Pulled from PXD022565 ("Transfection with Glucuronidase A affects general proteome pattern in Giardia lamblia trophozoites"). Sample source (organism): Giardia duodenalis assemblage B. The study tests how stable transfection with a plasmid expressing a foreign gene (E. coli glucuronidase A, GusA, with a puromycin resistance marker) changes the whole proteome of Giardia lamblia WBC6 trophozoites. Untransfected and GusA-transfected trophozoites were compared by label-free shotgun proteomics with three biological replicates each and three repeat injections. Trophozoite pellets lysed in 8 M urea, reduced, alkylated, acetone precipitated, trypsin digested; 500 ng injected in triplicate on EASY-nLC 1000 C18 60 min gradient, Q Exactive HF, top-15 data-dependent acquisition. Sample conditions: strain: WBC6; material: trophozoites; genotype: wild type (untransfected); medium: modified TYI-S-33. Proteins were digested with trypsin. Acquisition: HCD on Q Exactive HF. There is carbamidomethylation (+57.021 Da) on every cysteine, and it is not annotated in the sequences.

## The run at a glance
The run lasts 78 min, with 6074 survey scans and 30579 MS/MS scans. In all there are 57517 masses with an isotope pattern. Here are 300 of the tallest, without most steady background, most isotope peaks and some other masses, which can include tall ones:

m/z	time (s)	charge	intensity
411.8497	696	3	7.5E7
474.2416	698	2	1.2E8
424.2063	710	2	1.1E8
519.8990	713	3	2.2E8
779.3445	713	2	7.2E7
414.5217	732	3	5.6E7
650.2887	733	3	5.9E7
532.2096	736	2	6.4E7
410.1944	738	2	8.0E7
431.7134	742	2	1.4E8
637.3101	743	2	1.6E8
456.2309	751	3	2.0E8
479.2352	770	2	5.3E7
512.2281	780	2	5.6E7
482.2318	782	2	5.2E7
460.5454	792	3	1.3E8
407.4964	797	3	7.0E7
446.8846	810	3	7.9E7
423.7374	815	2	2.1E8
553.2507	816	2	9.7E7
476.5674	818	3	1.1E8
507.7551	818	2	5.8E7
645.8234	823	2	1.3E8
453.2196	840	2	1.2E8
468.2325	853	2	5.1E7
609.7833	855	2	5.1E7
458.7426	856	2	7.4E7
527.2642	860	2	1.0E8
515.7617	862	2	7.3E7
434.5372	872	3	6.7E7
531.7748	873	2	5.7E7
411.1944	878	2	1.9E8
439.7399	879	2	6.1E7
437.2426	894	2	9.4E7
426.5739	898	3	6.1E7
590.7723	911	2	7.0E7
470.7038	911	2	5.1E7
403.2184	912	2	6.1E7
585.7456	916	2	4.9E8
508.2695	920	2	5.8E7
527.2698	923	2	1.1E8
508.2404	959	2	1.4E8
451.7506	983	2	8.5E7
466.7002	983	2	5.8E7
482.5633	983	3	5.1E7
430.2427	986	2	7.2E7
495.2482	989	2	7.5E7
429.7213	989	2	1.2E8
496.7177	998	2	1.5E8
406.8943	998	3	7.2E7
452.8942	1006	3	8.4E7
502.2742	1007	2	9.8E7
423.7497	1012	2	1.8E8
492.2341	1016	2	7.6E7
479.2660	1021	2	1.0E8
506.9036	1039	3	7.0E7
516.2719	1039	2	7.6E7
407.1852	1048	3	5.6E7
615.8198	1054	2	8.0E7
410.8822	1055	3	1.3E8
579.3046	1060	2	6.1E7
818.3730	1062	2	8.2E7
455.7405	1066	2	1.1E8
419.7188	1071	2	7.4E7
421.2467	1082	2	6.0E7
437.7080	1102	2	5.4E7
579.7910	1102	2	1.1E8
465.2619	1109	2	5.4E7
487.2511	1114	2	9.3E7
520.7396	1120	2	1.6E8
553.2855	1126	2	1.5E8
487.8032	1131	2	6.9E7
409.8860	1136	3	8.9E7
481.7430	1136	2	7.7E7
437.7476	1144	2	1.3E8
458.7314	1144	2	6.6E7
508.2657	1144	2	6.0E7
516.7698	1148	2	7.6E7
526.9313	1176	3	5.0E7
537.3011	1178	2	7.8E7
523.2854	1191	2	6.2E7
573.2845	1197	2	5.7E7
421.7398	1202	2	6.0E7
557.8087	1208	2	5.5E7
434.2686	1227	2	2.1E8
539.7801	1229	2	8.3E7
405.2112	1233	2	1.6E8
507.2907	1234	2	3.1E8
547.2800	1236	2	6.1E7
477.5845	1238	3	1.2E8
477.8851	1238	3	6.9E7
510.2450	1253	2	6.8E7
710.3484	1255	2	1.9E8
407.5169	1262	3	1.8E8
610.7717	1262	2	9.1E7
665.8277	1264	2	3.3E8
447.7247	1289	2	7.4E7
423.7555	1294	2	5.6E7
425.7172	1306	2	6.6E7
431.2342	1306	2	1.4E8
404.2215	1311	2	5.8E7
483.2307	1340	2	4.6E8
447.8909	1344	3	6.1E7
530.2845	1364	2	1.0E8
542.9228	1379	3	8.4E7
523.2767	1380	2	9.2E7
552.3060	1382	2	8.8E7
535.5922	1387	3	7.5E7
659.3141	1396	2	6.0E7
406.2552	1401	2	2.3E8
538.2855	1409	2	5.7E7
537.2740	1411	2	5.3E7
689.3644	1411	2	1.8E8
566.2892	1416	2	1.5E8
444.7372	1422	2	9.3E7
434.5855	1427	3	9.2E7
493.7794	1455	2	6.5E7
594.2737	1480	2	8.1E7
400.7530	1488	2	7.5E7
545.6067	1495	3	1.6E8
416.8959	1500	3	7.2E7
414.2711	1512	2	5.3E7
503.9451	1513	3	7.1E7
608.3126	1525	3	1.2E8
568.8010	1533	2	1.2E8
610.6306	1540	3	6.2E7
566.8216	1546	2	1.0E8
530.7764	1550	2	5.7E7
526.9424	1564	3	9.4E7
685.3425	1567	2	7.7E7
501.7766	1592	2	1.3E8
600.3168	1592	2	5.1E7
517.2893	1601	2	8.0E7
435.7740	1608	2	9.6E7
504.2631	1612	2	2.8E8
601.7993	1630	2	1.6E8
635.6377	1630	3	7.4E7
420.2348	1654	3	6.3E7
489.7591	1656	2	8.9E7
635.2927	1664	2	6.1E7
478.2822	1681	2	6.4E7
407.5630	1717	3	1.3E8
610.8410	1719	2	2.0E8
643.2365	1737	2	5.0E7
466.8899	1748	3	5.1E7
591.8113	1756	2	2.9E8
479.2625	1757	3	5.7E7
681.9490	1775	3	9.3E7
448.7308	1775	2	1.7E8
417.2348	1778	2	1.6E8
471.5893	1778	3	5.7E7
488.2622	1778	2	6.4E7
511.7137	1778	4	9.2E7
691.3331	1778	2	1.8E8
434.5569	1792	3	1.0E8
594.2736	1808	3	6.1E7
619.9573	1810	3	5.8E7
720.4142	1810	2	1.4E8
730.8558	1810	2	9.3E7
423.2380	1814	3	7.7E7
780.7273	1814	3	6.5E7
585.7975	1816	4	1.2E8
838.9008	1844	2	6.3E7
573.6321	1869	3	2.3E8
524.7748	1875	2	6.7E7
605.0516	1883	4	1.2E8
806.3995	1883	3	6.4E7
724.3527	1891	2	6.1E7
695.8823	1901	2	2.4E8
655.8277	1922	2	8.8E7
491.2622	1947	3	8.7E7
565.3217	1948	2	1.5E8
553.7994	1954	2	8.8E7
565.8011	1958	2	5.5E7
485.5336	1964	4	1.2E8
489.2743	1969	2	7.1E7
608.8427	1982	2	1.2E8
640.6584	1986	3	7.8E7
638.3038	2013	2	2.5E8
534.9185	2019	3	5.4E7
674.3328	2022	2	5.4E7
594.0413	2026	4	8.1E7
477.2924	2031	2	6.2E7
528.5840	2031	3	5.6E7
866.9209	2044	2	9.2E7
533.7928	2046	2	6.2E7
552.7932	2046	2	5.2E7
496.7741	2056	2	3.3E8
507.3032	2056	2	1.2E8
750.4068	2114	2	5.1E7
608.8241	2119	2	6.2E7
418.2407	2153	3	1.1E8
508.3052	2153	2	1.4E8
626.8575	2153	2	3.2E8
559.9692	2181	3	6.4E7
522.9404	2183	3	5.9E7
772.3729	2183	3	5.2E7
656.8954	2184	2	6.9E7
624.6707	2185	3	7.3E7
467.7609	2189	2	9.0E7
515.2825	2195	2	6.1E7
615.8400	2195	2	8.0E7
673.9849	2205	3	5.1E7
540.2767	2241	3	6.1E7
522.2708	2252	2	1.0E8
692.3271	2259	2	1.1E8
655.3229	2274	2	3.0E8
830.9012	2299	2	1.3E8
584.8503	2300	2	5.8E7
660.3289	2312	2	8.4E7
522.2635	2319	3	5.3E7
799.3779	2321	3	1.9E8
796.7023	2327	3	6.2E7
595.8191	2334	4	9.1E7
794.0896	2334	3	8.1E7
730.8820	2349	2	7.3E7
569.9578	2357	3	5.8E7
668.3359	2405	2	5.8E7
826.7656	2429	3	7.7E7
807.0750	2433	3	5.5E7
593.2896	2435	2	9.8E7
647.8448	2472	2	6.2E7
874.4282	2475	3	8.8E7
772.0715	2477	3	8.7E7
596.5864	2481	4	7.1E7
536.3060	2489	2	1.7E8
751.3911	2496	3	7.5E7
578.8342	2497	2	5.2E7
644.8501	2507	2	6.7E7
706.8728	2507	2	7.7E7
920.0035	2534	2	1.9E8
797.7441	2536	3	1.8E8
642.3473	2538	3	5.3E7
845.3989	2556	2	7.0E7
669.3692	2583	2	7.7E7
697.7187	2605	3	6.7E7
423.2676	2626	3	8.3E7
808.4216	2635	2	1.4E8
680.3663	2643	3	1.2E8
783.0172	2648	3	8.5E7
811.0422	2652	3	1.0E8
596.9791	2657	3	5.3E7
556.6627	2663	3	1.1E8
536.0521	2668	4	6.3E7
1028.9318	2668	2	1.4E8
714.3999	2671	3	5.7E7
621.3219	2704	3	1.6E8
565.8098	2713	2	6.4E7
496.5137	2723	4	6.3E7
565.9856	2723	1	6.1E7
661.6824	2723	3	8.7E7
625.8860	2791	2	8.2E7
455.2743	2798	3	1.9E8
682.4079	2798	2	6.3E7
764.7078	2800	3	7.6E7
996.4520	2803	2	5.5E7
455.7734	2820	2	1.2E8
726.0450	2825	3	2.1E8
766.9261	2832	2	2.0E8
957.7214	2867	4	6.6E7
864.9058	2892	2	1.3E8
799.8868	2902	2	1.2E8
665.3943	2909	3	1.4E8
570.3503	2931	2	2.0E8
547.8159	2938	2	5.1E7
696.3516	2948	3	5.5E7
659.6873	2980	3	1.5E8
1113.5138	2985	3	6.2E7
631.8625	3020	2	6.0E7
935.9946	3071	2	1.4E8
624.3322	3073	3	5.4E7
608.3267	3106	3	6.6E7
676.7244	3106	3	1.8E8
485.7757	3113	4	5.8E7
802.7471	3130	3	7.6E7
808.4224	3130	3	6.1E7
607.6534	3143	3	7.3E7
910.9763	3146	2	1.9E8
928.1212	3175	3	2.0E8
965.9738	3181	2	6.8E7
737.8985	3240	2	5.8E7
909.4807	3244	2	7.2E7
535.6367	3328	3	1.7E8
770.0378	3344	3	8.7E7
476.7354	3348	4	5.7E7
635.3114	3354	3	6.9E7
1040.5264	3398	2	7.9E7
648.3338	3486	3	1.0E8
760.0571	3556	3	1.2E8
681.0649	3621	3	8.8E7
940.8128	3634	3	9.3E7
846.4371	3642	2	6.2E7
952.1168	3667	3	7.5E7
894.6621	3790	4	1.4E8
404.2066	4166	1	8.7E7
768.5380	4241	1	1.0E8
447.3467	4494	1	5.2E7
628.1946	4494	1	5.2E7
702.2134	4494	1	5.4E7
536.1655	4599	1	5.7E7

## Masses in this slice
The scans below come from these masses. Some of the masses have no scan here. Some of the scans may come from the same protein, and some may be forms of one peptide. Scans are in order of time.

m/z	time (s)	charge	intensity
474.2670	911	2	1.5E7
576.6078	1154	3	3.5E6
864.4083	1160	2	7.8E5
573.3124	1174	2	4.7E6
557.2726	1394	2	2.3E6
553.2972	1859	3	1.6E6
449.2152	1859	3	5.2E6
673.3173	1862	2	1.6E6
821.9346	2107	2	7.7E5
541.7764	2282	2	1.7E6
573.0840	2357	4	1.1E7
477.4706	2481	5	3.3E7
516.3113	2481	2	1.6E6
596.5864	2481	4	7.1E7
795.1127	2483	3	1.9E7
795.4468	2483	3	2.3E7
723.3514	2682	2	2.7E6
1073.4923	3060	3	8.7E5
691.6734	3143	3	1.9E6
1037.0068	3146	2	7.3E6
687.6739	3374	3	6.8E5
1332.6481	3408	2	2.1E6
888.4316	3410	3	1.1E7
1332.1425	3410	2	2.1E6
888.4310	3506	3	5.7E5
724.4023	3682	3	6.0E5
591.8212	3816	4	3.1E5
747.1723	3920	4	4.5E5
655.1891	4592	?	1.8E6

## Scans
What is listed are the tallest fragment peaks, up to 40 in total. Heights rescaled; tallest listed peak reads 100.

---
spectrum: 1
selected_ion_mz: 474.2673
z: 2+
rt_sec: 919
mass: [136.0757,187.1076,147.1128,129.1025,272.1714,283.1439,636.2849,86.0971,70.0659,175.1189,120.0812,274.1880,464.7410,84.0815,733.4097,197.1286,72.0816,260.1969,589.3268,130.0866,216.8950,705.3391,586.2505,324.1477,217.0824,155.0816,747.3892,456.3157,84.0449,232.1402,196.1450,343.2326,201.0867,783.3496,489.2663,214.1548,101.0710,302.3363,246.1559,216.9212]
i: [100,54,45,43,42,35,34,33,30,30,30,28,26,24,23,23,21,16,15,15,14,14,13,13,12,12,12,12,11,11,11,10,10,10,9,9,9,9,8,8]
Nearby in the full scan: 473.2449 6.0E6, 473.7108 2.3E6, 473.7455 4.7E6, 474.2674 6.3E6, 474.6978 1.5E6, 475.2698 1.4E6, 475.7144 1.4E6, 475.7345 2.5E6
Fragment matches: {"175.1189": "y1+", "232.1402": "y2+", "733.4097": "y7+", "197.1286": "b2-H2O+", "84.0449": "Imm-Q-NH3", "84.0815": "Imm-K-NH3", "86.0971": "Imm-L/I", "101.0710": "Imm-Q"}
Candidate: TLSQSKAGR (65%) or FLDDIVPK as its M+1 isotope (10%)
More than one peptide fits the precursor and some of the fragments.
Protein: Catenin family protein (QR46_3222, A0A132NRU7), if the peptide is right

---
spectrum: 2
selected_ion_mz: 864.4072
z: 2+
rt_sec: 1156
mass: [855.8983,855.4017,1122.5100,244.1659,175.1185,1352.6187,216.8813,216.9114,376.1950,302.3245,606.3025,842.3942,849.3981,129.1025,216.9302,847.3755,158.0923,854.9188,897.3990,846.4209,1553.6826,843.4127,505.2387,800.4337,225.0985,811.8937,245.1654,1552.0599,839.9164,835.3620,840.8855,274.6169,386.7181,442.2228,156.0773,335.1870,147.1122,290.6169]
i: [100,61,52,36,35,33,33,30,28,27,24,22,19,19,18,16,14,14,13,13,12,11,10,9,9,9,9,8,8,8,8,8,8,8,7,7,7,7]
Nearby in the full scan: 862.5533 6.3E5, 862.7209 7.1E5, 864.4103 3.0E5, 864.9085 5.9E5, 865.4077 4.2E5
Fragment matches: {"175.1185": "y1+", "376.1950": "y3+", "505.2387": "y4+", "897.3990": "y8+", "1122.5100": "y10+", "606.3025": "b5+", "1352.6187": "b12+", "1553.6826": "b14+", "158.0923": "y1-NH3+", "855.4017": "p-H2O++", "855.8983": "p-NH3++"}
Candidate: FSSQRPQGFTSESNR (90%)

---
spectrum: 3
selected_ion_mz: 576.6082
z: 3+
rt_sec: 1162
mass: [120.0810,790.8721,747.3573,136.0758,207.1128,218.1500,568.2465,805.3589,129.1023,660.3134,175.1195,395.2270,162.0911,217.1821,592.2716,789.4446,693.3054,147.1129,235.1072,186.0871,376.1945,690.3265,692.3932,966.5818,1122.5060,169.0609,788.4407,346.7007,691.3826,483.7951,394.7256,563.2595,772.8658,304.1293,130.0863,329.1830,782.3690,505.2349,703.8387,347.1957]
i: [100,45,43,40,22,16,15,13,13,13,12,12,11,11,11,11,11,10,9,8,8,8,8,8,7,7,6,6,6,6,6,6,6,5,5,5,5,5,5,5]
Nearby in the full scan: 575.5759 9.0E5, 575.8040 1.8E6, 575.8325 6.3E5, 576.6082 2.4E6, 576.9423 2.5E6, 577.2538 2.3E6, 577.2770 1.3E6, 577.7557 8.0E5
Same neutral mass as scan 2, at another charge and at about the same time. Recurring here: that scan's y1+, y3+, y4+ and y10+.
Fragment matches: {"175.1195": "y1+", "376.1945": "y3+", "505.2349": "y4+", "592.2716": "y5+", "693.3054": "y6+", "1122.5060": "y10+", "703.8387": "y12++", "747.3573": "y13++", "790.8721": "y14++", "235.1072": "b2+", "782.3690": "y14-NH3++", "304.1293": "b3-H2O+", "207.1128": "a2+", "186.0871": "int. QG", "120.0810": "Imm-F"}
Candidate: FSSQRPQGFTSESNR (99%)

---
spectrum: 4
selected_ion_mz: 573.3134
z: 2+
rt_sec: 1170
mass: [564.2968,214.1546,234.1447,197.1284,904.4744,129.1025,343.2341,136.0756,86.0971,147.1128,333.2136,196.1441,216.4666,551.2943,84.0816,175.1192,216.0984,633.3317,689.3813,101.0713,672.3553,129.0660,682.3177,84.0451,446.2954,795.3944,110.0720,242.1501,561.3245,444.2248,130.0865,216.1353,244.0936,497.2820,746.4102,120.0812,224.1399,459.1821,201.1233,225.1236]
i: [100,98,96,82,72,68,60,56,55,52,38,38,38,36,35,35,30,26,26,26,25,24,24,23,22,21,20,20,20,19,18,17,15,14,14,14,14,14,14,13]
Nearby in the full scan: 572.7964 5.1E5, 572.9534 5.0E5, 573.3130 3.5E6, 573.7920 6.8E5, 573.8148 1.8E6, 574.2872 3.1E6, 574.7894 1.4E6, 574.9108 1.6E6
Fragment matches: {"147.1128": "y1+", "234.1447": "y2+", "333.2136": "y3+", "446.2954": "y4+", "561.3245": "y5+", "689.3813": "y6+", "904.4744": "y8+", "242.1501": "b2+", "129.1025": "y1-H2O+", "130.0865": "y1-NH3+", "216.1353": "y2-H2O+", "672.3553": "y6-NH3+", "444.2248": "y8-NH3++", "224.1399": "b2-H2O+", "225.1236": "b2-NH3+", "682.3177": "b6-H2O+", "795.3944": "b7-H2O+", "101.0713": "a1+", "214.1546": "a2+", "201.1233": "int. IS", "216.0984": "int. SQ", "244.0936": "int. QD", "459.1821": "int. SQQD", "84.0451": "Imm-Q-NH3", "84.0816": "Imm-K-NH3", "86.0971": "Imm-L/I"}
Candidate: QISQQDIVSK (99%)

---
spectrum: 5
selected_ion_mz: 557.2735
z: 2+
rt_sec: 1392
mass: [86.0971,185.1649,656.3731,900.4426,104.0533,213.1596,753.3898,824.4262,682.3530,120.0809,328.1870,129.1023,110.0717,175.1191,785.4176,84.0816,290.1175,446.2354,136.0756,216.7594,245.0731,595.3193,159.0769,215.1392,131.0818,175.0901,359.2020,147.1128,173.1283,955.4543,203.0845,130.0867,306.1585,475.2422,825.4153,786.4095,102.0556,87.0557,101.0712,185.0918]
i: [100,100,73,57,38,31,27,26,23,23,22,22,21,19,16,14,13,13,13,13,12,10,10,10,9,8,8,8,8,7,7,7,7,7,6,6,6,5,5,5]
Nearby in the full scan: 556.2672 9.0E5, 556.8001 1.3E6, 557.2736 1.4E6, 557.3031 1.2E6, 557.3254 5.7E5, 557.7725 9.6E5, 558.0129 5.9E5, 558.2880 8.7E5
Fragment matches: {"175.1191": "y1+", "595.3193": "y5+", "682.3530": "y6+", "753.3898": "y7+", "824.4262": "y8+", "159.0769": "b2+", "290.1175": "b3+", "131.0818": "a2+", "86.0971": "Imm-L/I", "104.0533": "Imm-M", "136.0756": "Imm-Y"}
Candidate: SAMAASGSYLR (99%)
Probable co-eluting peptide: LVDEPISPSR, charge 2, m/z 556.80; its peaks: b2+ 213.1596, b3+ 328.1870, y3+ 359.2020, y4+ 446.2354, y6+ 656.3731, y7+ 785.4176, y8+ 900.4426

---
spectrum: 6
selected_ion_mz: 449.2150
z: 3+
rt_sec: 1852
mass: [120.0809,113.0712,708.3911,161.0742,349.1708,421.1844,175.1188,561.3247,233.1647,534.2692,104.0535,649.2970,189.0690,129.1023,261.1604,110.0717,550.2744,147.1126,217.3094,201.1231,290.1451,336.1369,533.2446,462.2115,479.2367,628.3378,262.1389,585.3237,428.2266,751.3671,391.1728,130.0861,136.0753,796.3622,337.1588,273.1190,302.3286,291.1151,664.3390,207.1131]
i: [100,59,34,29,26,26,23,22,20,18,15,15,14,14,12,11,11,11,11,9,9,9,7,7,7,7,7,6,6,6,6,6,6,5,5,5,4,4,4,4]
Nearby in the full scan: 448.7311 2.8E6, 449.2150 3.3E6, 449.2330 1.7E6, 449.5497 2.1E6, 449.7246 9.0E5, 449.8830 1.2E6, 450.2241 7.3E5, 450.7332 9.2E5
Fragment matches: {"175.1188": "y1+", "290.1451": "y2+", "421.1844": "y3+", "534.2692": "y4+", "649.2970": "y5+", "796.3622": "y6+", "337.1588": "b3+", "479.2367": "b5+", "550.2744": "b6+", "349.1708": "b7++", "273.1190": "y2-NH3+", "391.1728": "b4-NH3+", "462.2115": "b5-NH3+", "533.2446": "b6-NH3+", "104.0535": "Imm-M", "110.0717": "Imm-H", "120.0809": "Imm-F"}
Candidate: QAHAAAFDLMDR (99%)

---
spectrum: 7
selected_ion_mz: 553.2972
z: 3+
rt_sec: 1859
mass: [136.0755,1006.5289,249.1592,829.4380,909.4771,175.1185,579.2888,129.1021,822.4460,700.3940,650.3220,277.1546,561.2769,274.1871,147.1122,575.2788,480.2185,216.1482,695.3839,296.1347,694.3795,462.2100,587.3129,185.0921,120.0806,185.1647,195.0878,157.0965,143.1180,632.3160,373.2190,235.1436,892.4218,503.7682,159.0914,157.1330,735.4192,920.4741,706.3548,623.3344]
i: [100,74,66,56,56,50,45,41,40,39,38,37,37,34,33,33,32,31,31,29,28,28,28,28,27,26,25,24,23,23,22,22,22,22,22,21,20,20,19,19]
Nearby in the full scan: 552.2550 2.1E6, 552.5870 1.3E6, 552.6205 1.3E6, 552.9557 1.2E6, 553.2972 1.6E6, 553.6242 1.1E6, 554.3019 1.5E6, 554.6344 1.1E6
Fragment matches: {"175.1185": "y1+", "274.1871": "y2+", "735.4192": "y6+", "822.4460": "y7+", "909.4771": "y8+", "1006.5289": "y9+", "503.7682": "y9++", "195.0878": "b2+", "296.1347": "b3+", "480.2185": "b5+", "579.2888": "b6+", "650.3220": "b7+", "623.3344": "y12-H2O++", "462.2100": "b5-H2O+", "561.2769": "b6-H2O+", "632.3160": "b7-H2O+", "157.0965": "int. PS-CO", "185.0921": "int. PS", "120.0806": "Imm-F"}
Candidate: HGTPSVAPSSSNLFVR as its M+2 isotope (90%)
Protein: Catenin family protein (QR46_3222, A0A132NRU7)

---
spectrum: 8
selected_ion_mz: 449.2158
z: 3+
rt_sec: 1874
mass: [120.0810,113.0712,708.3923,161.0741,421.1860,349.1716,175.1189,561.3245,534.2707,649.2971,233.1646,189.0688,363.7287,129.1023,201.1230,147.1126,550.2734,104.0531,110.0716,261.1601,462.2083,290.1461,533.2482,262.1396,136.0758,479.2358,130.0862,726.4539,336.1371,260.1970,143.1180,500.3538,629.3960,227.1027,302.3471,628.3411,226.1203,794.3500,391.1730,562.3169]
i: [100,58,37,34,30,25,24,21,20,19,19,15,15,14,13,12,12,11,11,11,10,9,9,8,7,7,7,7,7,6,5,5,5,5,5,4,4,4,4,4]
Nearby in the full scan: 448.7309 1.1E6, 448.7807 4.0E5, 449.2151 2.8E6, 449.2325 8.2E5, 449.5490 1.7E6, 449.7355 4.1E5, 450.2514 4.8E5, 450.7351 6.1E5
The same precursor as scan 6 and at about the same time. Recurring here: scan 6's b5+, b6+, b7++, y1+, y2+, y3+, y4+ and y5+.
Fragment matches: {"175.1189": "y1+", "290.1461": "y2+", "421.1860": "y3+", "534.2707": "y4+", "649.2971": "y5+", "479.2358": "b5+", "550.2734": "b6+", "349.1716": "b7++", "391.1730": "b4-NH3+", "462.2083": "b5-NH3+", "533.2482": "b6-NH3+", "794.3500": "b8-H2O+", "104.0531": "Imm-M", "110.0716": "Imm-H", "120.0810": "Imm-F"}
Candidate: QAHAAAFDLMDR (99%)

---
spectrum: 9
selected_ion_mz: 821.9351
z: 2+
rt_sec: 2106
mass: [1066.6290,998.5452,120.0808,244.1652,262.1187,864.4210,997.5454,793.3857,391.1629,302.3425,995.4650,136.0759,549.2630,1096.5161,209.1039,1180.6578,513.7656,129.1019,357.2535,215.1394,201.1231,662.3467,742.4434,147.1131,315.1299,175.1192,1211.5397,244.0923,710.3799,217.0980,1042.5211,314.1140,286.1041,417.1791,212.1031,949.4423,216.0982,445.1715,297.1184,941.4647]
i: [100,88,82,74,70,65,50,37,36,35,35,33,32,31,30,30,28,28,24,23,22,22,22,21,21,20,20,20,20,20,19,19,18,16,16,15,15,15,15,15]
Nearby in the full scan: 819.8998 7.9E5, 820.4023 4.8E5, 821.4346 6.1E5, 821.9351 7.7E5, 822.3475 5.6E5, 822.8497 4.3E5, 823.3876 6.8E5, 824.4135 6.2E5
Fragment matches: {"147.1131": "y1+", "244.1652": "y2+", "357.2535": "y3+", "742.4434": "y7+", "1066.6290": "y10+", "1180.6578": "y11+", "262.1187": "b2+", "391.1629": "b3+", "129.1019": "y1-H2O+", "445.1715": "b4-NH3+", "297.1184": "int. NEA-H2O", "315.1299": "int. NEA", "120.0808": "Imm-F"}
Candidate: FNEANPNIQSAVLPK as its M+1 isotope (99%)
Protein: Uncharacterized protein (QR46_0902, A0A132NYE2)

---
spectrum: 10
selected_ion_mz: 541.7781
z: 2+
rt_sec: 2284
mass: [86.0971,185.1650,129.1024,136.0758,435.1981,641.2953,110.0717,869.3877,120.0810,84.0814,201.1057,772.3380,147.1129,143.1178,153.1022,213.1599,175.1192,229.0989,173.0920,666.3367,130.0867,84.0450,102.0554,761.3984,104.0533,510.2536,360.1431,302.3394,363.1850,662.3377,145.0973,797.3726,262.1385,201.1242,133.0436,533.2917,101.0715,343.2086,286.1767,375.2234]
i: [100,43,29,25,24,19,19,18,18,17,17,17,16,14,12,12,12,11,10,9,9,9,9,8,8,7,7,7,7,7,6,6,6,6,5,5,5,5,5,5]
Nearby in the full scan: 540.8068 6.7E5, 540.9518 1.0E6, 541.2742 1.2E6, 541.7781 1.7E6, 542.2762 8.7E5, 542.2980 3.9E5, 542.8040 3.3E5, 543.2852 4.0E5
Fragment matches: {"147.1129": "y1+", "363.1850": "y3+", "510.2536": "y4+", "641.2953": "y5+", "772.3380": "y6+", "869.3877": "y7+", "435.1981": "y7++", "213.1599": "b2+", "129.1024": "y1-H2O+", "130.0867": "y1-NH3+", "185.1650": "a2+", "201.1057": "int. PM-CO", "229.0989": "int. PM", "360.1431": "int. PMM", "84.0450": "Imm-E-H2O", "84.0814": "Imm-K-NH3", "86.0971": "Imm-L/I", "102.0554": "Imm-E", "104.0533": "Imm-M", "120.0810": "Imm-F"}
Candidate: LVPMMFSEK as its M+1 isotope (90%) or TALMWAAYR (5%)
More than one peptide fits the precursor and some of the fragments.

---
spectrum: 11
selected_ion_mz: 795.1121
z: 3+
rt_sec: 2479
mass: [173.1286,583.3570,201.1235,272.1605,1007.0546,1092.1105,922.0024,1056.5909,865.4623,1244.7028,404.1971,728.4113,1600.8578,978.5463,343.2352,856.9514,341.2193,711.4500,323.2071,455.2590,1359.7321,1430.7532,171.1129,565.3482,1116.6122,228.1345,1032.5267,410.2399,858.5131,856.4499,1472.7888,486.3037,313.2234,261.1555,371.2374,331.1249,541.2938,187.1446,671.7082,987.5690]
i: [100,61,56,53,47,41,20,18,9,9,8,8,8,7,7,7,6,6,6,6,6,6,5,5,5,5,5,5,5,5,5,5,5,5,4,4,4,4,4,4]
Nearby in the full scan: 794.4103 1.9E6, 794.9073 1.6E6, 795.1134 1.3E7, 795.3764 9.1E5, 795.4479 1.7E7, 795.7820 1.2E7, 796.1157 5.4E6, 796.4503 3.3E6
Fragment matches: {"261.1555": "y3+", "486.3037": "y5+", "583.3570": "y6+", "711.4500": "y7+", "858.5131": "y8+", "987.5690": "y9+", "1116.6122": "y10+", "1244.7028": "y11+", "1359.7321": "y12+", "865.4623": "y15++", "922.0024": "y16++", "978.5463": "y17++", "1007.0546": "y18++", "1056.5909": "y19++", "1092.1105": "y20++", "728.4113": "y20+++", "201.1235": "b2+", "272.1605": "b3+", "371.2374": "y4-H2O+", "856.4499": "y15-H2O++", "856.9514": "y15-NH3++", "410.2399": "b5-H2O+", "173.1286": "a2+", "171.1129": "int. VA", "228.1345": "int. AVG", "323.2071": "int. KPP", "341.2193": "int. AVGI"}
Candidate: TVAVGIIQEIDKEEFKPPKGGK (99%)

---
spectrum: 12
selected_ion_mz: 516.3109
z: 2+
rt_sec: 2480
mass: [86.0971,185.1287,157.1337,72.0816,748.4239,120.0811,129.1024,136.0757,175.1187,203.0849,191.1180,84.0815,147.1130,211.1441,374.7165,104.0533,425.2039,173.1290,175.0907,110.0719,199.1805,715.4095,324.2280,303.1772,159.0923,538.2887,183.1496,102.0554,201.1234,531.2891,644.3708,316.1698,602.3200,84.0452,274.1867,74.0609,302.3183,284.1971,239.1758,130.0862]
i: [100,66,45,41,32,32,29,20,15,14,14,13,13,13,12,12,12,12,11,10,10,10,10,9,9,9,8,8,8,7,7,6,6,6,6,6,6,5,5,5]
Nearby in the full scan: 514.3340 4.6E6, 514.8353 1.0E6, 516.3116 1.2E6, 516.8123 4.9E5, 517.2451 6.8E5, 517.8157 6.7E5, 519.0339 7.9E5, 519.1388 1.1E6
Fragment matches: {"147.1130": "y1+", "425.2039": "y3+", "538.2887": "y4+", "748.4239": "y6+", "374.7165": "y6++", "185.1287": "b2+", "284.1971": "b3+", "129.1024": "y1-H2O+", "130.0862": "y1-NH3+", "157.1337": "a2+", "183.1496": "int. PL-CO", "211.1441": "int. PL", "324.2280": "int. PLL", "602.3200": "int. PLLYD", "72.0816": "Imm-V", "84.0815": "Imm-K-NH3", "86.0971": "Imm-L/I", "136.0757": "Imm-Y"}
Candidate: ALVPLLYDK (99%)
Protein: Catenin family protein (QR46_3222, A0A132NRU7)

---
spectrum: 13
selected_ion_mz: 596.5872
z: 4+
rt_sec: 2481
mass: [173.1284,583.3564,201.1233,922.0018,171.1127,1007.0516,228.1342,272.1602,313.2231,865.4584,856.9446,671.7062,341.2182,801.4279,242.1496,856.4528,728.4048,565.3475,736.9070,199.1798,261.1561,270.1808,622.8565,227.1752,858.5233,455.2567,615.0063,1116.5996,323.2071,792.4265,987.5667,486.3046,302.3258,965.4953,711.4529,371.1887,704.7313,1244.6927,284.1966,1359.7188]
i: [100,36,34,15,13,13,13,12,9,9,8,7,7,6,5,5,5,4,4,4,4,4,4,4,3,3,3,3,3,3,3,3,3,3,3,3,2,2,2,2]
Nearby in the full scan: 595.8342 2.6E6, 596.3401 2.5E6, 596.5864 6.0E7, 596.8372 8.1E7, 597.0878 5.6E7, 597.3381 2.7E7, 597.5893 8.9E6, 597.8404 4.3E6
Same neutral mass as scan 11, in a different charge state and at about the same time. The peaks in common include that scan's y9+, y10+, y11+, y12+, y15++, y16++, y18++ and y20+++.
Fragment matches: {"261.1561": "y3+", "486.3046": "y5+", "583.3564": "y6+", "711.4529": "y7+", "858.5233": "y8+", "987.5667": "y9+", "1116.5996": "y10+", "1244.6927": "y11+", "622.8565": "y11++", "1359.7188": "y12+", "736.9070": "y13++", "801.4279": "y14++", "865.4584": "y15++", "922.0018": "y16++", "615.0063": "y16+++", "1007.0516": "y18++", "671.7062": "y18+++", "704.7313": "y19+++", "728.4048": "y20+++", "201.1233": "b2+", "272.1602": "b3+", "792.4265": "y14-H2O++", "856.4528": "y15-H2O++", "856.9446": "y15-NH3++", "173.1284": "a2+", "171.1127": "int. VA", "199.1798": "int. II-CO", "227.1752": "int. II", "228.1342": "int. AVG", "242.1496": "int. IQ", "270.1808": "int. VAV", "284.1966": "int. GII", "323.2071": "int. KPP", "341.2182": "int. AVGI"}
Candidate: TVAVGIIQEIDKEEFKPPKGGK (99%)

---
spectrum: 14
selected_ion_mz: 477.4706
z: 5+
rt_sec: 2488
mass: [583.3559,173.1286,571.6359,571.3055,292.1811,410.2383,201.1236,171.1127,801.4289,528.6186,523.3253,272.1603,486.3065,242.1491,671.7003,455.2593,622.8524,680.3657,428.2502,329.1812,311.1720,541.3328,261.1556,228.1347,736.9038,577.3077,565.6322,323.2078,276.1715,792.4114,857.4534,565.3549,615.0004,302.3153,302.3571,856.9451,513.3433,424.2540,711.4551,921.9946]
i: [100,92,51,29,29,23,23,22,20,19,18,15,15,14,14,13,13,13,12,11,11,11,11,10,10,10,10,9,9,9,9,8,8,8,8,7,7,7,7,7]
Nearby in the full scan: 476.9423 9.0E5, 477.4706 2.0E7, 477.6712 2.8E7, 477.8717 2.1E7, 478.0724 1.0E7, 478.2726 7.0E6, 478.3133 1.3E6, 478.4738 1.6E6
The same neutral mass as scan 11, at another charge and at about the same time. Recurring here: scan 11's b2+, b3+, y3+, y5+, y6+, y7+ and y16++.
Fragment matches: {"261.1556": "y3+", "486.3065": "y5+", "583.3559": "y6+", "292.1811": "y6++", "711.4551": "y7+", "622.8524": "y11++", "680.3657": "y12++", "736.9038": "y13++", "801.4289": "y14++", "577.3077": "y15+++", "921.9946": "y16++", "615.0004": "y16+++", "671.7003": "y18+++", "201.1236": "b2+", "272.1603": "b3+", "428.2502": "b5+", "541.3328": "b6+", "856.9451": "y15-NH3++", "410.2383": "b5-H2O+", "523.3253": "b6-H2O+", "173.1286": "a2+", "171.1127": "int. VA", "228.1347": "int. AVG", "242.1491": "int. IQ", "276.1715": "int. FK", "323.2078": "int. KPP", "857.4534": "y15-NH3++ isotope"}
Candidate: TVAVGIIQEIDKEEFKPPKGGK (99%)

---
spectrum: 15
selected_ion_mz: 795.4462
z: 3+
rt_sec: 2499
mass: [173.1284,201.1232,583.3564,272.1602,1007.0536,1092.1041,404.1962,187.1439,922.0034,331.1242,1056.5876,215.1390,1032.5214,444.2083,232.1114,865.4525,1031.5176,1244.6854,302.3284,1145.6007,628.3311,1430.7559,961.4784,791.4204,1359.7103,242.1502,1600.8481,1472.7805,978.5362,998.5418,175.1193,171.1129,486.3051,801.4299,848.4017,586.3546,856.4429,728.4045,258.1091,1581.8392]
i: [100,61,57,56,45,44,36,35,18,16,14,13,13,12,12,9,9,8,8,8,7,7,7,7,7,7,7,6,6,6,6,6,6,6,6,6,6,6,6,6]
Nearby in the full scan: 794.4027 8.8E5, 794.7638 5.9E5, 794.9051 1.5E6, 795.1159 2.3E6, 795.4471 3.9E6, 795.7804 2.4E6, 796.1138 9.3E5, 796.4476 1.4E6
Fragment matches: {"486.3051": "y5+", "583.3564": "y6+", "1244.6854": "y11+", "1359.7103": "y12+", "801.4299": "y14++", "865.4525": "y15++", "922.0034": "y16++", "978.5362": "y17++", "1007.0536": "y18++", "1056.5876": "y19++", "1092.1041": "y20++", "201.1232": "b2+", "272.1602": "b3+", "728.4045": "y13-NH3++", "856.4429": "y15-H2O++", "998.5418": "y18-NH3++", "173.1284": "a2+", "171.1129": "int. VA", "242.1502": "int. IQ", "258.1091": "int. QE"}
Candidate: TVAVGIIQEIDKEEFKPPKGGK as its M+1 isotope (99%)

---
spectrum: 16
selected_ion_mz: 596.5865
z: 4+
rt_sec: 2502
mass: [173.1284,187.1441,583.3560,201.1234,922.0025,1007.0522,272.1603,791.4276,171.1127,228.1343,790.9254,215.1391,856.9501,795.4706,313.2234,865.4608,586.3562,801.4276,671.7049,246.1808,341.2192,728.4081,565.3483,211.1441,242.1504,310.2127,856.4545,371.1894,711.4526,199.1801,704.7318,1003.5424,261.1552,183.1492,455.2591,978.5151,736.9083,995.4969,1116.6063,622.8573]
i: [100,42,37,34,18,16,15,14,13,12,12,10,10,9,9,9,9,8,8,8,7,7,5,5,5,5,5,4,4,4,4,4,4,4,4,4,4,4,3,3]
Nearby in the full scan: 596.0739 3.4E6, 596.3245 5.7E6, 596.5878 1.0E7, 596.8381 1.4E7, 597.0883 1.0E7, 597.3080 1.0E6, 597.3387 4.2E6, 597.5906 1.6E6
The same neutral mass as scan 14, in a different charge state and at about the same time. Shared peaks include scan 14's y3+, y6+, y7+, y11++, y13++, y14++, y16++ and y18+++.
Fragment matches: {"261.1552": "y3+", "583.3560": "y6+", "711.4526": "y7+", "1116.6063": "y10+", "622.8573": "y11++", "736.9083": "y13++", "801.4276": "y14++", "865.4608": "y15++", "922.0025": "y16++", "1007.0522": "y18++", "671.7049": "y18+++", "704.7318": "y19+++", "728.4081": "y20+++", "201.1234": "b2+", "272.1603": "b3+", "856.4545": "y15-H2O++", "856.9501": "y15-NH3++", "173.1284": "a2+", "171.1127": "int. VA", "228.1343": "int. AVG", "242.1504": "int. IQ", "341.2192": "int. AVGI", "371.1894": "int. IQE"}
Candidate: TVAVGIIQEIDKEEFKPPKGGK (99%)

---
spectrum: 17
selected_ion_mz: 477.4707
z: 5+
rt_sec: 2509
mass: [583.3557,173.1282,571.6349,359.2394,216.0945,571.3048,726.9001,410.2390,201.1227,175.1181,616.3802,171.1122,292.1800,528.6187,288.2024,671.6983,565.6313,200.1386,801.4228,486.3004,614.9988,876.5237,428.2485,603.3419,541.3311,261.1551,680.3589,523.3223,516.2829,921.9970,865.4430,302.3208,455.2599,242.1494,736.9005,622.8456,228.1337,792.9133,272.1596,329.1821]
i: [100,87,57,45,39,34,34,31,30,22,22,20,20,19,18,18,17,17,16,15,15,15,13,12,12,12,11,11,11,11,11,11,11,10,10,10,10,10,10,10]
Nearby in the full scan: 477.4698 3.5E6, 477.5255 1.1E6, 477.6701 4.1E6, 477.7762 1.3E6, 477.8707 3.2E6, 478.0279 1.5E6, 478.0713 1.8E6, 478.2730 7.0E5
The same neutral mass as scan 16, at another charge and at about the same time. The peaks in common include scan 16's y3+, y6+, y11++, y13++, y14++, y15++, y16++ and y18+++.
Fragment matches: {"261.1551": "y3+", "486.3004": "y5+", "583.3557": "y6+", "292.1800": "y6++", "622.8456": "y11++", "680.3589": "y12++", "736.9005": "y13++", "801.4228": "y14++", "865.4430": "y15++", "921.9970": "y16++", "614.9988": "y16+++", "671.6983": "y18+++", "201.1227": "b2+", "272.1596": "b3+", "428.2485": "b5+", "541.3311": "b6+", "792.9133": "y14-NH3++", "410.2390": "b5-H2O+", "523.3223": "b6-H2O+", "173.1282": "a2+", "171.1122": "int. VA", "228.1337": "int. AVG", "242.1494": "int. IQ"}
Candidate: TVAVGIIQEIDKEEFKPPKGGK (99%)

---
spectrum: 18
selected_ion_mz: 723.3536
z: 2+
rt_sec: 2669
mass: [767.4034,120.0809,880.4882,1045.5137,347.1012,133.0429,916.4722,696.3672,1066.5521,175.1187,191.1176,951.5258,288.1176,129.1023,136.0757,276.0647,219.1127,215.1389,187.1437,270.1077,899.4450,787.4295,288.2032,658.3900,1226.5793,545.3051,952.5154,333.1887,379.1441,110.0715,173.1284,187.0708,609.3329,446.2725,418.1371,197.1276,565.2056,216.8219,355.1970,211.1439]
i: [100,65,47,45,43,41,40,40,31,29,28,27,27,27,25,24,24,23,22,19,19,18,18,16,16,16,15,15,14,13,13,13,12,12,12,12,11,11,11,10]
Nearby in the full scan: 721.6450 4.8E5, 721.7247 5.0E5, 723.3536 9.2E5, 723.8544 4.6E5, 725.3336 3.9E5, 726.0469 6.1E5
Fragment matches: {"175.1187": "y1+", "288.2032": "y2+", "545.3051": "y4+", "658.3900": "y5+", "787.4295": "y6+", "916.4722": "y7+", "1045.5137": "y8+", "187.0708": "b2+", "288.1176": "b3+", "899.4450": "y7-NH3+", "270.1077": "b3-H2O+"}
Candidate: ADTLEEELQELR (90%)
Probable co-eluting peptide: FACDAIASYLTGR, charge 2, m/z 722.85; its peaks: b2+ 219.1127, y3+ 333.1887, b3+ 379.1441, y4+ 446.2725, b5+ 565.2056, y5+ 609.3329, y6+ 696.3672, y7+ 767.4034, y8+ 880.4882, y9+ 951.5258, y10+ 1066.5521, y11+ 1226.5793

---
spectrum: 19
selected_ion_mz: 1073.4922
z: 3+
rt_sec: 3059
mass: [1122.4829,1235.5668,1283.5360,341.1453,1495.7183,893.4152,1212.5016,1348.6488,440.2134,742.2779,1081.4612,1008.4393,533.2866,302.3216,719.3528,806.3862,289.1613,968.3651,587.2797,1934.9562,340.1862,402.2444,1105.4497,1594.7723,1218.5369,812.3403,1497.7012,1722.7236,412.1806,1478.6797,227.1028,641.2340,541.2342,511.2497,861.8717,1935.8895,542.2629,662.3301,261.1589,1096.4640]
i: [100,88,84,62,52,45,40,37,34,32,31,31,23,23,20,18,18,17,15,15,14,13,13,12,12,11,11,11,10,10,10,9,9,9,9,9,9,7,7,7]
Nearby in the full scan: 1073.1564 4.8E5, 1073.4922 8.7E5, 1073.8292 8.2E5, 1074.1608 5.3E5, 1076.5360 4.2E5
Fragment matches: {"289.1613": "y2+", "402.2444": "y3+", "533.2866": "y4+", "662.3301": "y5+", "719.3528": "y6+", "806.3862": "y7+", "893.4152": "y8+", "1008.4393": "y9+", "1122.4829": "y10+", "1235.5668": "y11+", "1348.6488": "y12+", "1495.7183": "y13+", "1594.7723": "y14+", "641.2340": "b6+", "742.2779": "b7+", "1081.4612": "b10+", "541.2342": "b10++", "1212.5016": "b11+", "1283.5360": "b12+", "812.3403": "b15++", "861.8717": "b16++", "1105.4497": "y10-NH3+", "1218.5369": "y11-NH3+", "1478.6797": "y13-NH3+", "227.1028": "int. PE", "261.1589": "int. FI", "340.1862": "int. PEL", "341.1453": "int. PNE", "412.1806": "int. APNE", "440.2134": "int. PNEV", "542.2629": "int. PELMA", "587.2797": "int. PNEVF"}
Candidate: GMEHADTPELMAPNEVFILNDSSGEMLNR as its M+1 isotope (99%)

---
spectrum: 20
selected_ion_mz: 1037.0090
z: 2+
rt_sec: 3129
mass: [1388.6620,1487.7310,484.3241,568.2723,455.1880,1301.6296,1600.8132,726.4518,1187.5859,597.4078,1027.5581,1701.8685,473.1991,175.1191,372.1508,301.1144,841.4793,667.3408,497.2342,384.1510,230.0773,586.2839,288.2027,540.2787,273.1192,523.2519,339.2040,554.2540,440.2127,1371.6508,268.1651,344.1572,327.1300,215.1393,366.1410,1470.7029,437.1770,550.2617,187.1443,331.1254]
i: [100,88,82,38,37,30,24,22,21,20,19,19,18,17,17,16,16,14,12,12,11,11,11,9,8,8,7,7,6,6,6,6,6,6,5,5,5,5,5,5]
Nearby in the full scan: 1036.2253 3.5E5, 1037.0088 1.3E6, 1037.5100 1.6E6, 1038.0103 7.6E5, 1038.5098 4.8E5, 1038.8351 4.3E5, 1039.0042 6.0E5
Fragment matches: {"175.1191": "y1+", "288.2027": "y2+", "484.3241": "y4+", "597.4078": "y5+", "726.4518": "y6+", "841.4793": "y7+", "1027.5581": "y8+", "1187.5859": "y9+", "1301.6296": "y10+", "1388.6620": "y11+", "1487.7310": "y12+", "1600.8132": "y13+", "1701.8685": "y14+", "230.0773": "b3+", "301.1144": "b4+", "372.1508": "b5+", "473.1991": "b6+", "586.2839": "b7+", "1470.7029": "y12-NH3+", "455.1880": "b6-H2O+", "568.2723": "b7-H2O+", "667.3408": "b8-H2O+", "273.1192": "a4+", "344.1572": "a5+", "187.1443": "int. TI-CO", "215.1393": "int. TI"}
Candidate: GGDAATIVSNCWDELPVLR (99%)

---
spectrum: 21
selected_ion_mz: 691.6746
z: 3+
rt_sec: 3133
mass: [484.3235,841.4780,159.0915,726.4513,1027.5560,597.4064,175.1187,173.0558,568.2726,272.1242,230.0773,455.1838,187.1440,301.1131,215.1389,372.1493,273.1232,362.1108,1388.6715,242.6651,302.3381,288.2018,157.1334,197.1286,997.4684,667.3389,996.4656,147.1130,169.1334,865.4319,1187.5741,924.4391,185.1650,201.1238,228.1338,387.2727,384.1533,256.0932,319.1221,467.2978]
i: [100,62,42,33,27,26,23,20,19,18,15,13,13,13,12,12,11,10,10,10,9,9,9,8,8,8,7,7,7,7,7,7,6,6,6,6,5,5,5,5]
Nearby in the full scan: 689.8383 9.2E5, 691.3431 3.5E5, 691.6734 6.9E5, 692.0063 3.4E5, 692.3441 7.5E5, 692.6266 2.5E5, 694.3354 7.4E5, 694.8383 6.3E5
The same neutral mass as scan 20, at another charge and at about the same time. The peaks in common include that scan's y2+, y4+, y5+, y6+, y7+, y8+, y9+ and y11+.
Fragment matches: {"175.1187": "y1+", "288.2018": "y2+", "387.2727": "y3+", "484.3235": "y4+", "242.6651": "y4++", "597.4064": "y5+", "726.4513": "y6+", "841.4780": "y7+", "1027.5560": "y8+", "1187.5741": "y9+", "1388.6715": "y11+", "230.0773": "b3+", "301.1131": "b4+", "372.1493": "b5+", "467.2978": "y4-NH3+", "455.1838": "b6-H2O+", "568.2726": "b7-H2O+", "667.3389": "b8-H2O+", "169.1334": "int. PV-CO", "173.0558": "int. GD", "187.1440": "int. TI-CO", "197.1286": "int. PV", "215.1389": "int. TI", "362.1108": "int. SNC", "159.0915": "Imm-W"}
Candidate: GGDAATIVSNCWDELPVLR (99%)

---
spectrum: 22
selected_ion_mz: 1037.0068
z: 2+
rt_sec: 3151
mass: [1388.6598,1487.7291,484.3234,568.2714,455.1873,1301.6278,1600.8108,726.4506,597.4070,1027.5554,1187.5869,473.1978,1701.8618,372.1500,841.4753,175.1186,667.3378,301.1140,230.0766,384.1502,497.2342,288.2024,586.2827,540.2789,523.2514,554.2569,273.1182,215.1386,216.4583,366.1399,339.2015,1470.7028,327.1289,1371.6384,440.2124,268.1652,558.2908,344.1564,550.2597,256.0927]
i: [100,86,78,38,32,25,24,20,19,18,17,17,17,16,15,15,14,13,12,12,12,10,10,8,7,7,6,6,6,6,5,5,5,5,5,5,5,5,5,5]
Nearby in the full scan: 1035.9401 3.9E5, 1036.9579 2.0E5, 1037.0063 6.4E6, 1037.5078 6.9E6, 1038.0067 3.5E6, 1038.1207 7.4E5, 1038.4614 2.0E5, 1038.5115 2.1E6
Same neutral mass as scan 21, at another charge and at about the same time. Shared peaks include that scan's y2+, y4+, y5+, y6+, y7+, y8+, y9+ and y11+.
Fragment matches: {"175.1186": "y1+", "288.2024": "y2+", "484.3234": "y4+", "597.4070": "y5+", "726.4506": "y6+", "841.4753": "y7+", "1027.5554": "y8+", "1187.5869": "y9+", "1301.6278": "y10+", "1388.6598": "y11+", "1487.7291": "y12+", "1600.8108": "y13+", "1701.8618": "y14+", "230.0766": "b3+", "301.1140": "b4+", "372.1500": "b5+", "473.1978": "b6+", "586.2827": "b7+", "1371.6384": "y11-NH3+", "1470.7028": "y12-NH3+", "455.1873": "b6-H2O+", "568.2714": "b7-H2O+", "667.3378": "b8-H2O+", "273.1182": "a4+", "344.1564": "a5+", "558.2908": "a7+", "215.1386": "int. TI"}
Candidate: GGDAATIVSNCWDELPVLR (99%)

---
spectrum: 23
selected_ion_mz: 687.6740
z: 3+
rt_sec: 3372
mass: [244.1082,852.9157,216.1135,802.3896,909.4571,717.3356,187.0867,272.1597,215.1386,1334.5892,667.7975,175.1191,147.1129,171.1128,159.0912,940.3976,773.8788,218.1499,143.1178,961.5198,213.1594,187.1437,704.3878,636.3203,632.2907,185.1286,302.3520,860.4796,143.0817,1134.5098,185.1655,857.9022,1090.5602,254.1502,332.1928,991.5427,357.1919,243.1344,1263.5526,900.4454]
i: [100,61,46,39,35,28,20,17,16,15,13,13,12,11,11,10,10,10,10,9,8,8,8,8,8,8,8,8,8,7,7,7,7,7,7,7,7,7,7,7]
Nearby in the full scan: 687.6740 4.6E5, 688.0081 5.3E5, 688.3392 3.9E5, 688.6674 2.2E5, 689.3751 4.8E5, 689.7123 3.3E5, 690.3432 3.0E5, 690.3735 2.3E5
Fragment matches: {"147.1129": "y1+", "218.1499": "y2+", "332.1928": "y3+", "1134.5098": "y9+", "1263.5526": "y10+", "632.2907": "y10++", "1334.5892": "y11+", "667.7975": "y11++", "717.3356": "y12++", "773.8788": "y13++", "802.3896": "y14++", "852.9157": "y15++", "909.4571": "y16++", "244.1082": "b2+", "357.1919": "b3+", "900.4454": "y16-H2O++", "216.1135": "a2+", "143.1178": "int. GI-CO", "171.1128": "int. GI", "185.1655": "int. IV-CO", "187.1437": "int. LT-CO", "213.1594": "int. IV", "215.1386": "int. LT", "243.1344": "int. EL", "254.1502": "int. LTG-H2O", "272.1597": "int. LTG", "159.0912": "Imm-W"}
Candidate: GWLTGIVAELCRDEENAK (99%)
Protein: Catenin family protein (QR46_3222, A0A132NRU7)

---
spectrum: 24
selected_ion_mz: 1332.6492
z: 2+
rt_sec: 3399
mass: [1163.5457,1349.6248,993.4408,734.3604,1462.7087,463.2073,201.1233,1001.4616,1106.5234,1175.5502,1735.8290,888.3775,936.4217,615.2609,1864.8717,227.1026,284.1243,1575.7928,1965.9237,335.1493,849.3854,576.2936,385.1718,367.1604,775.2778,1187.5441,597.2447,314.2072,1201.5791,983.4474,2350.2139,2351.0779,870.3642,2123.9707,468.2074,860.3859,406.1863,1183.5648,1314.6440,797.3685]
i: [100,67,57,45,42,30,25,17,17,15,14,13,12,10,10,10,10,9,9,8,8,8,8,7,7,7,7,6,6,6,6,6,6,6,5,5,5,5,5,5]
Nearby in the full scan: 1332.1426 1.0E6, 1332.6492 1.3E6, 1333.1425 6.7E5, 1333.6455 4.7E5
Fragment matches: {"335.1493": "y2+", "406.1863": "y3+", "463.2073": "y4+", "576.2936": "y5+", "734.3604": "y7+", "849.3854": "y8+", "936.4217": "y9+", "993.4408": "y10+", "1106.5234": "y11+", "1163.5457": "y12+", "1349.6248": "y13+", "1462.7087": "y14+", "1575.7928": "y15+", "1735.8290": "y16+", "1864.8717": "y17+", "1965.9237": "y18+", "2123.9707": "y20+", "1175.5502": "y22++", "201.1233": "b2+", "314.2072": "b3+", "1201.5791": "b11+", "1183.5648": "b11-H2O+", "227.1026": "int. PE", "284.1243": "int. PEG", "385.1718": "int. PEGT", "615.2609": "int. PEGTTE"}
Candidate: SLLPEGTTECILWGLGSDGTIGACR as its M+1 isotope (99%)

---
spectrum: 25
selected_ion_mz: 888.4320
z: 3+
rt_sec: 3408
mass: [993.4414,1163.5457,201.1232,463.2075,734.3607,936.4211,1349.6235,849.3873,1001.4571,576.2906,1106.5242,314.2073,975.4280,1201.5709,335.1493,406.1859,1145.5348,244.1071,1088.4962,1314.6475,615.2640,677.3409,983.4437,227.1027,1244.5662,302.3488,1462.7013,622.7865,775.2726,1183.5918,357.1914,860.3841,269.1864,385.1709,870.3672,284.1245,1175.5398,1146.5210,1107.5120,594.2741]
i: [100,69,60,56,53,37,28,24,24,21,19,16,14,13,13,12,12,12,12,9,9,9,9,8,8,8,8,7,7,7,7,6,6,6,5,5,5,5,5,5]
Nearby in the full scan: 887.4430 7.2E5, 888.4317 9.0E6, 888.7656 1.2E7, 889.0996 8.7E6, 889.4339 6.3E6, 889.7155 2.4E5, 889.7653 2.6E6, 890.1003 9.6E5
Fragment matches: {"335.1493": "y2+", "406.1859": "y3+", "463.2075": "y4+", "576.2906": "y5+", "677.3409": "y6+", "734.3607": "y7+", "849.3873": "y8+", "936.4211": "y9+", "993.4414": "y10+", "1106.5242": "y11+", "1163.5457": "y12+", "1349.6235": "y13+", "1462.7013": "y14+", "1175.5398": "y22++", "201.1232": "b2+", "314.2073": "b3+", "1088.4962": "b10+", "1201.5709": "b11+", "1314.6475": "b12+", "975.4280": "y10-H2O+", "1145.5348": "y12-H2O+", "1146.5210": "y12-NH3+", "227.1027": "int. PE", "244.1071": "int. WG", "284.1245": "int. PEG", "357.1914": "int. LWG", "385.1709": "int. PEGT", "615.2640": "int. PEGTTE"}
Candidate: SLLPEGTTECILWGLGSDGTIGACR (99%)

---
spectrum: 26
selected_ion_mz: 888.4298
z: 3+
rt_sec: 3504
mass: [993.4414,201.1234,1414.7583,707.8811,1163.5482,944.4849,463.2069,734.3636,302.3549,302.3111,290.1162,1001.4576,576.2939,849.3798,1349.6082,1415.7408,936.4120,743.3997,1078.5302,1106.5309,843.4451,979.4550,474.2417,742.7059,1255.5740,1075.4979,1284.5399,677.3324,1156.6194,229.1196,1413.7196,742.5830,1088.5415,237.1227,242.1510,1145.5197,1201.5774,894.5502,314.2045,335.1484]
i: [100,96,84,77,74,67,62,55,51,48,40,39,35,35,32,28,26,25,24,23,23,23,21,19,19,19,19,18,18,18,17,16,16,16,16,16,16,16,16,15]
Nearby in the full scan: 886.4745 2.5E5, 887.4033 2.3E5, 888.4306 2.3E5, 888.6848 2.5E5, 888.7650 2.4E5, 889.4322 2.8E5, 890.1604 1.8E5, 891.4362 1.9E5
Same precursor as scan 25, but 2 min later. The peaks in common include that scan's y6+, y7+, y8+, y9+, y10+, y11+, y12+ and y13+.
Fragment matches: {"335.1484": "y2+", "463.2069": "y4+", "576.2939": "y5+", "677.3324": "y6+", "734.3636": "y7+", "849.3798": "y8+", "936.4120": "y9+", "993.4414": "y10+", "1106.5309": "y11+", "1163.5482": "y12+", "1349.6082": "y13+", "201.1234": "b2+", "314.2045": "b3+", "1201.5774": "b11+", "1145.5197": "y12-H2O+", "242.1510": "int. IGA"}
Candidate: SLLPEGTTECILWGLGSDGTIGACR (99%)

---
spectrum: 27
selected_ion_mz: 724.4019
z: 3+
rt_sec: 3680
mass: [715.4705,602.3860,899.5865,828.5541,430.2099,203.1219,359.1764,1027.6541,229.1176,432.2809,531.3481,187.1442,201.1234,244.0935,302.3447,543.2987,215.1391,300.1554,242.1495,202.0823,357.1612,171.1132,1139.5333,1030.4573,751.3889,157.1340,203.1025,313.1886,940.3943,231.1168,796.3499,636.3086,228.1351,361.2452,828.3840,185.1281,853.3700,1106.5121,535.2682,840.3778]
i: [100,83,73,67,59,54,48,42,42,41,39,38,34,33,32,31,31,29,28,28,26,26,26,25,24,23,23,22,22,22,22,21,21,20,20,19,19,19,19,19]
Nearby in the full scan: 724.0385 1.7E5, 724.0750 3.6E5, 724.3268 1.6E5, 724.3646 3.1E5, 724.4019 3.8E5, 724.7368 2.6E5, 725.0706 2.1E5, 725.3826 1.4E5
Fragment matches: {"361.2452": "y3+", "432.2809": "y4+", "531.3481": "y5+", "602.3860": "y6+", "715.4705": "y7+", "828.5541": "y8+", "899.5865": "y9+", "1027.6541": "y10+", "231.1168": "b2+", "359.1764": "b3+", "430.2099": "b4+", "543.2987": "b5+", "1030.4573": "b10+", "203.1219": "a2+", "157.1340": "int. AI-CO", "171.1132": "int. GL", "185.1281": "int. AI", "187.1442": "int. TL-CO", "202.0823": "int. NS", "215.1391": "int. TL", "228.1351": "int. VQ", "242.1495": "int. LQ", "313.1886": "int. QAI"}
Candidate: MVQAINDNSGLQAILAVATLK as its M+1 isotope (99%)
Protein: Catenin family protein (QR46_3222, A0A132NRU7)

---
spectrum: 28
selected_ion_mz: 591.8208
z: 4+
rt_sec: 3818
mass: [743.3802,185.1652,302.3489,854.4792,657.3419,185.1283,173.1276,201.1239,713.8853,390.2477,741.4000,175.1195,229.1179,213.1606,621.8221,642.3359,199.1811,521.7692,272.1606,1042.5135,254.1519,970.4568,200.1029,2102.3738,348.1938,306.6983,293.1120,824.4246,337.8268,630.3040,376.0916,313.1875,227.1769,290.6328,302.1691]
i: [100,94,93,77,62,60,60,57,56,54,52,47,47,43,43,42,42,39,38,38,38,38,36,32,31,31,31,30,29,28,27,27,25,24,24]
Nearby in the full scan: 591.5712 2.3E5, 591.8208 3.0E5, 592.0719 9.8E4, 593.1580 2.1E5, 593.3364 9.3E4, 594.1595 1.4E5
Fragment matches: {"390.2477": "y3+", "642.3359": "y5+", "743.3802": "y6+", "1042.5135": "y9+", "521.7692": "y9++", "621.8221": "y11++", "657.3419": "y12++", "713.8853": "y13++", "185.1283": "b2+", "348.1938": "b3+", "824.4246": "b7+", "254.1519": "int. LAS-H2O", "272.1606": "int. LAS"}
Candidate: LAYESLFILASLADLTHDSRK as its M+1 isotope (99%)
Protein: Catenin family protein (QR46_3222, A0A132NRU7)

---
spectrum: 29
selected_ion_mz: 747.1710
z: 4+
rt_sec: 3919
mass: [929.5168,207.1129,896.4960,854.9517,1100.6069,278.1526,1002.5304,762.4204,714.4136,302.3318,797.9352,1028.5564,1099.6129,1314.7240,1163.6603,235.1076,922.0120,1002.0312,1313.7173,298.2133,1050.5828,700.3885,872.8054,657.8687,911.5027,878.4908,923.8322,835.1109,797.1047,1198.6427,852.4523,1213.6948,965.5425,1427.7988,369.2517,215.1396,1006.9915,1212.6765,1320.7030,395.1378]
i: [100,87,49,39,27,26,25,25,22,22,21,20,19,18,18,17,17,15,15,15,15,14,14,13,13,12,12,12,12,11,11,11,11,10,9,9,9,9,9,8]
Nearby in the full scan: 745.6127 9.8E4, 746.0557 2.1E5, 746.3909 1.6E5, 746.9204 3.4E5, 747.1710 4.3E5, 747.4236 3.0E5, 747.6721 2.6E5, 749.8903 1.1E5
Fragment matches: {"278.1526": "y2+", "762.4204": "y14++", "797.9352": "y15++", "854.9517": "y16++", "911.5027": "y17++", "835.1109": "y23+++", "872.8054": "y24+++", "896.4960": "y25+++", "929.5168": "y26+++", "298.2133": "b3+", "369.2517": "b4+", "1050.5828": "b10+", "1163.6603": "b11+", "215.1396": "int. TL"}
Candidate: VVVALDRAPELLNAGGTLYRETLAALMK as its M+1 isotope (90%)

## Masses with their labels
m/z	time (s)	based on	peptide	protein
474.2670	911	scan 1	TLSQSKAGR (uncertain)	Catenin family protein (A0A132NRU7), if the peptide is right
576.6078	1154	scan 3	FSSQRPQGFTSESNR	-
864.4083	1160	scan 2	FSSQRPQGFTSESNR	-
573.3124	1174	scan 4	QISQQDIVSK	-
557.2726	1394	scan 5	SAMAASGSYLR	-
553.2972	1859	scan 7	HGTPSVAPSSSNLFVR as its M+2 isotope	Catenin family protein (A0A132NRU7)
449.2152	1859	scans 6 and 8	QAHAAAFDLMDR	-
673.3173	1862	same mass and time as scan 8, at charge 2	QAHAAAFDLMDR	-
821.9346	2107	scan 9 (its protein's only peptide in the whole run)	FNEANPNIQSAVLPK as its M+1 isotope	Uncharacterized protein (A0A132NYE2) (rests on one peptide)
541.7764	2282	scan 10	LVPMMFSEK as its M+1 isotope	-
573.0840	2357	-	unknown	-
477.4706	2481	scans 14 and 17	TVAVGIIQEIDKEEFKPPKGGK	-
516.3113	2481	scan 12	ALVPLLYDK	Catenin family protein (A0A132NRU7)
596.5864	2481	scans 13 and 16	TVAVGIIQEIDKEEFKPPKGGK	-
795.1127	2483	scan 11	TVAVGIIQEIDKEEFKPPKGGK	-
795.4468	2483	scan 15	TVAVGIIQEIDKEEFKPPKGGK as its M+1 isotope	-
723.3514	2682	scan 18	ADTLEEELQELR	-
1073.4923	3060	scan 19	GMEHADTPELMAPNEVFILNDSSGEMLNR as its M+1 isotope	-
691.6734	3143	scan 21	GGDAATIVSNCWDELPVLR	-
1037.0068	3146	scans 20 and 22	GGDAATIVSNCWDELPVLR	-
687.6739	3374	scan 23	GWLTGIVAELCRDEENAK	Catenin family protein (A0A132NRU7)
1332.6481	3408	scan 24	SLLPEGTTECILWGLGSDGTIGACR as its M+1 isotope	-
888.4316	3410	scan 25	SLLPEGTTECILWGLGSDGTIGACR	-
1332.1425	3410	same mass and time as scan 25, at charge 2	SLLPEGTTECILWGLGSDGTIGACR	-
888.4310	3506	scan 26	SLLPEGTTECILWGLGSDGTIGACR	-
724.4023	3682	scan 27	MVQAINDNSGLQAILAVATLK as its M+1 isotope	Catenin family protein (A0A132NRU7)
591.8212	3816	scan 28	LAYESLFILASLADLTHDSRK as its M+1 isotope	Catenin family protein (A0A132NRU7)
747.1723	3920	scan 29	VVVALDRAPELLNAGGTLYRETLAALMK as its M+1 isotope	-
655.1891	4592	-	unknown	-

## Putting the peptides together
- Scans 7, 12, 23, 27 and 28: 5 peptides of Catenin family protein (QR46_3222, A0A132NRU7). These scans cover residues 96-132, 185-205, 624-632 and 681-698 of its 1074 residues. Scan 1 may belong here too.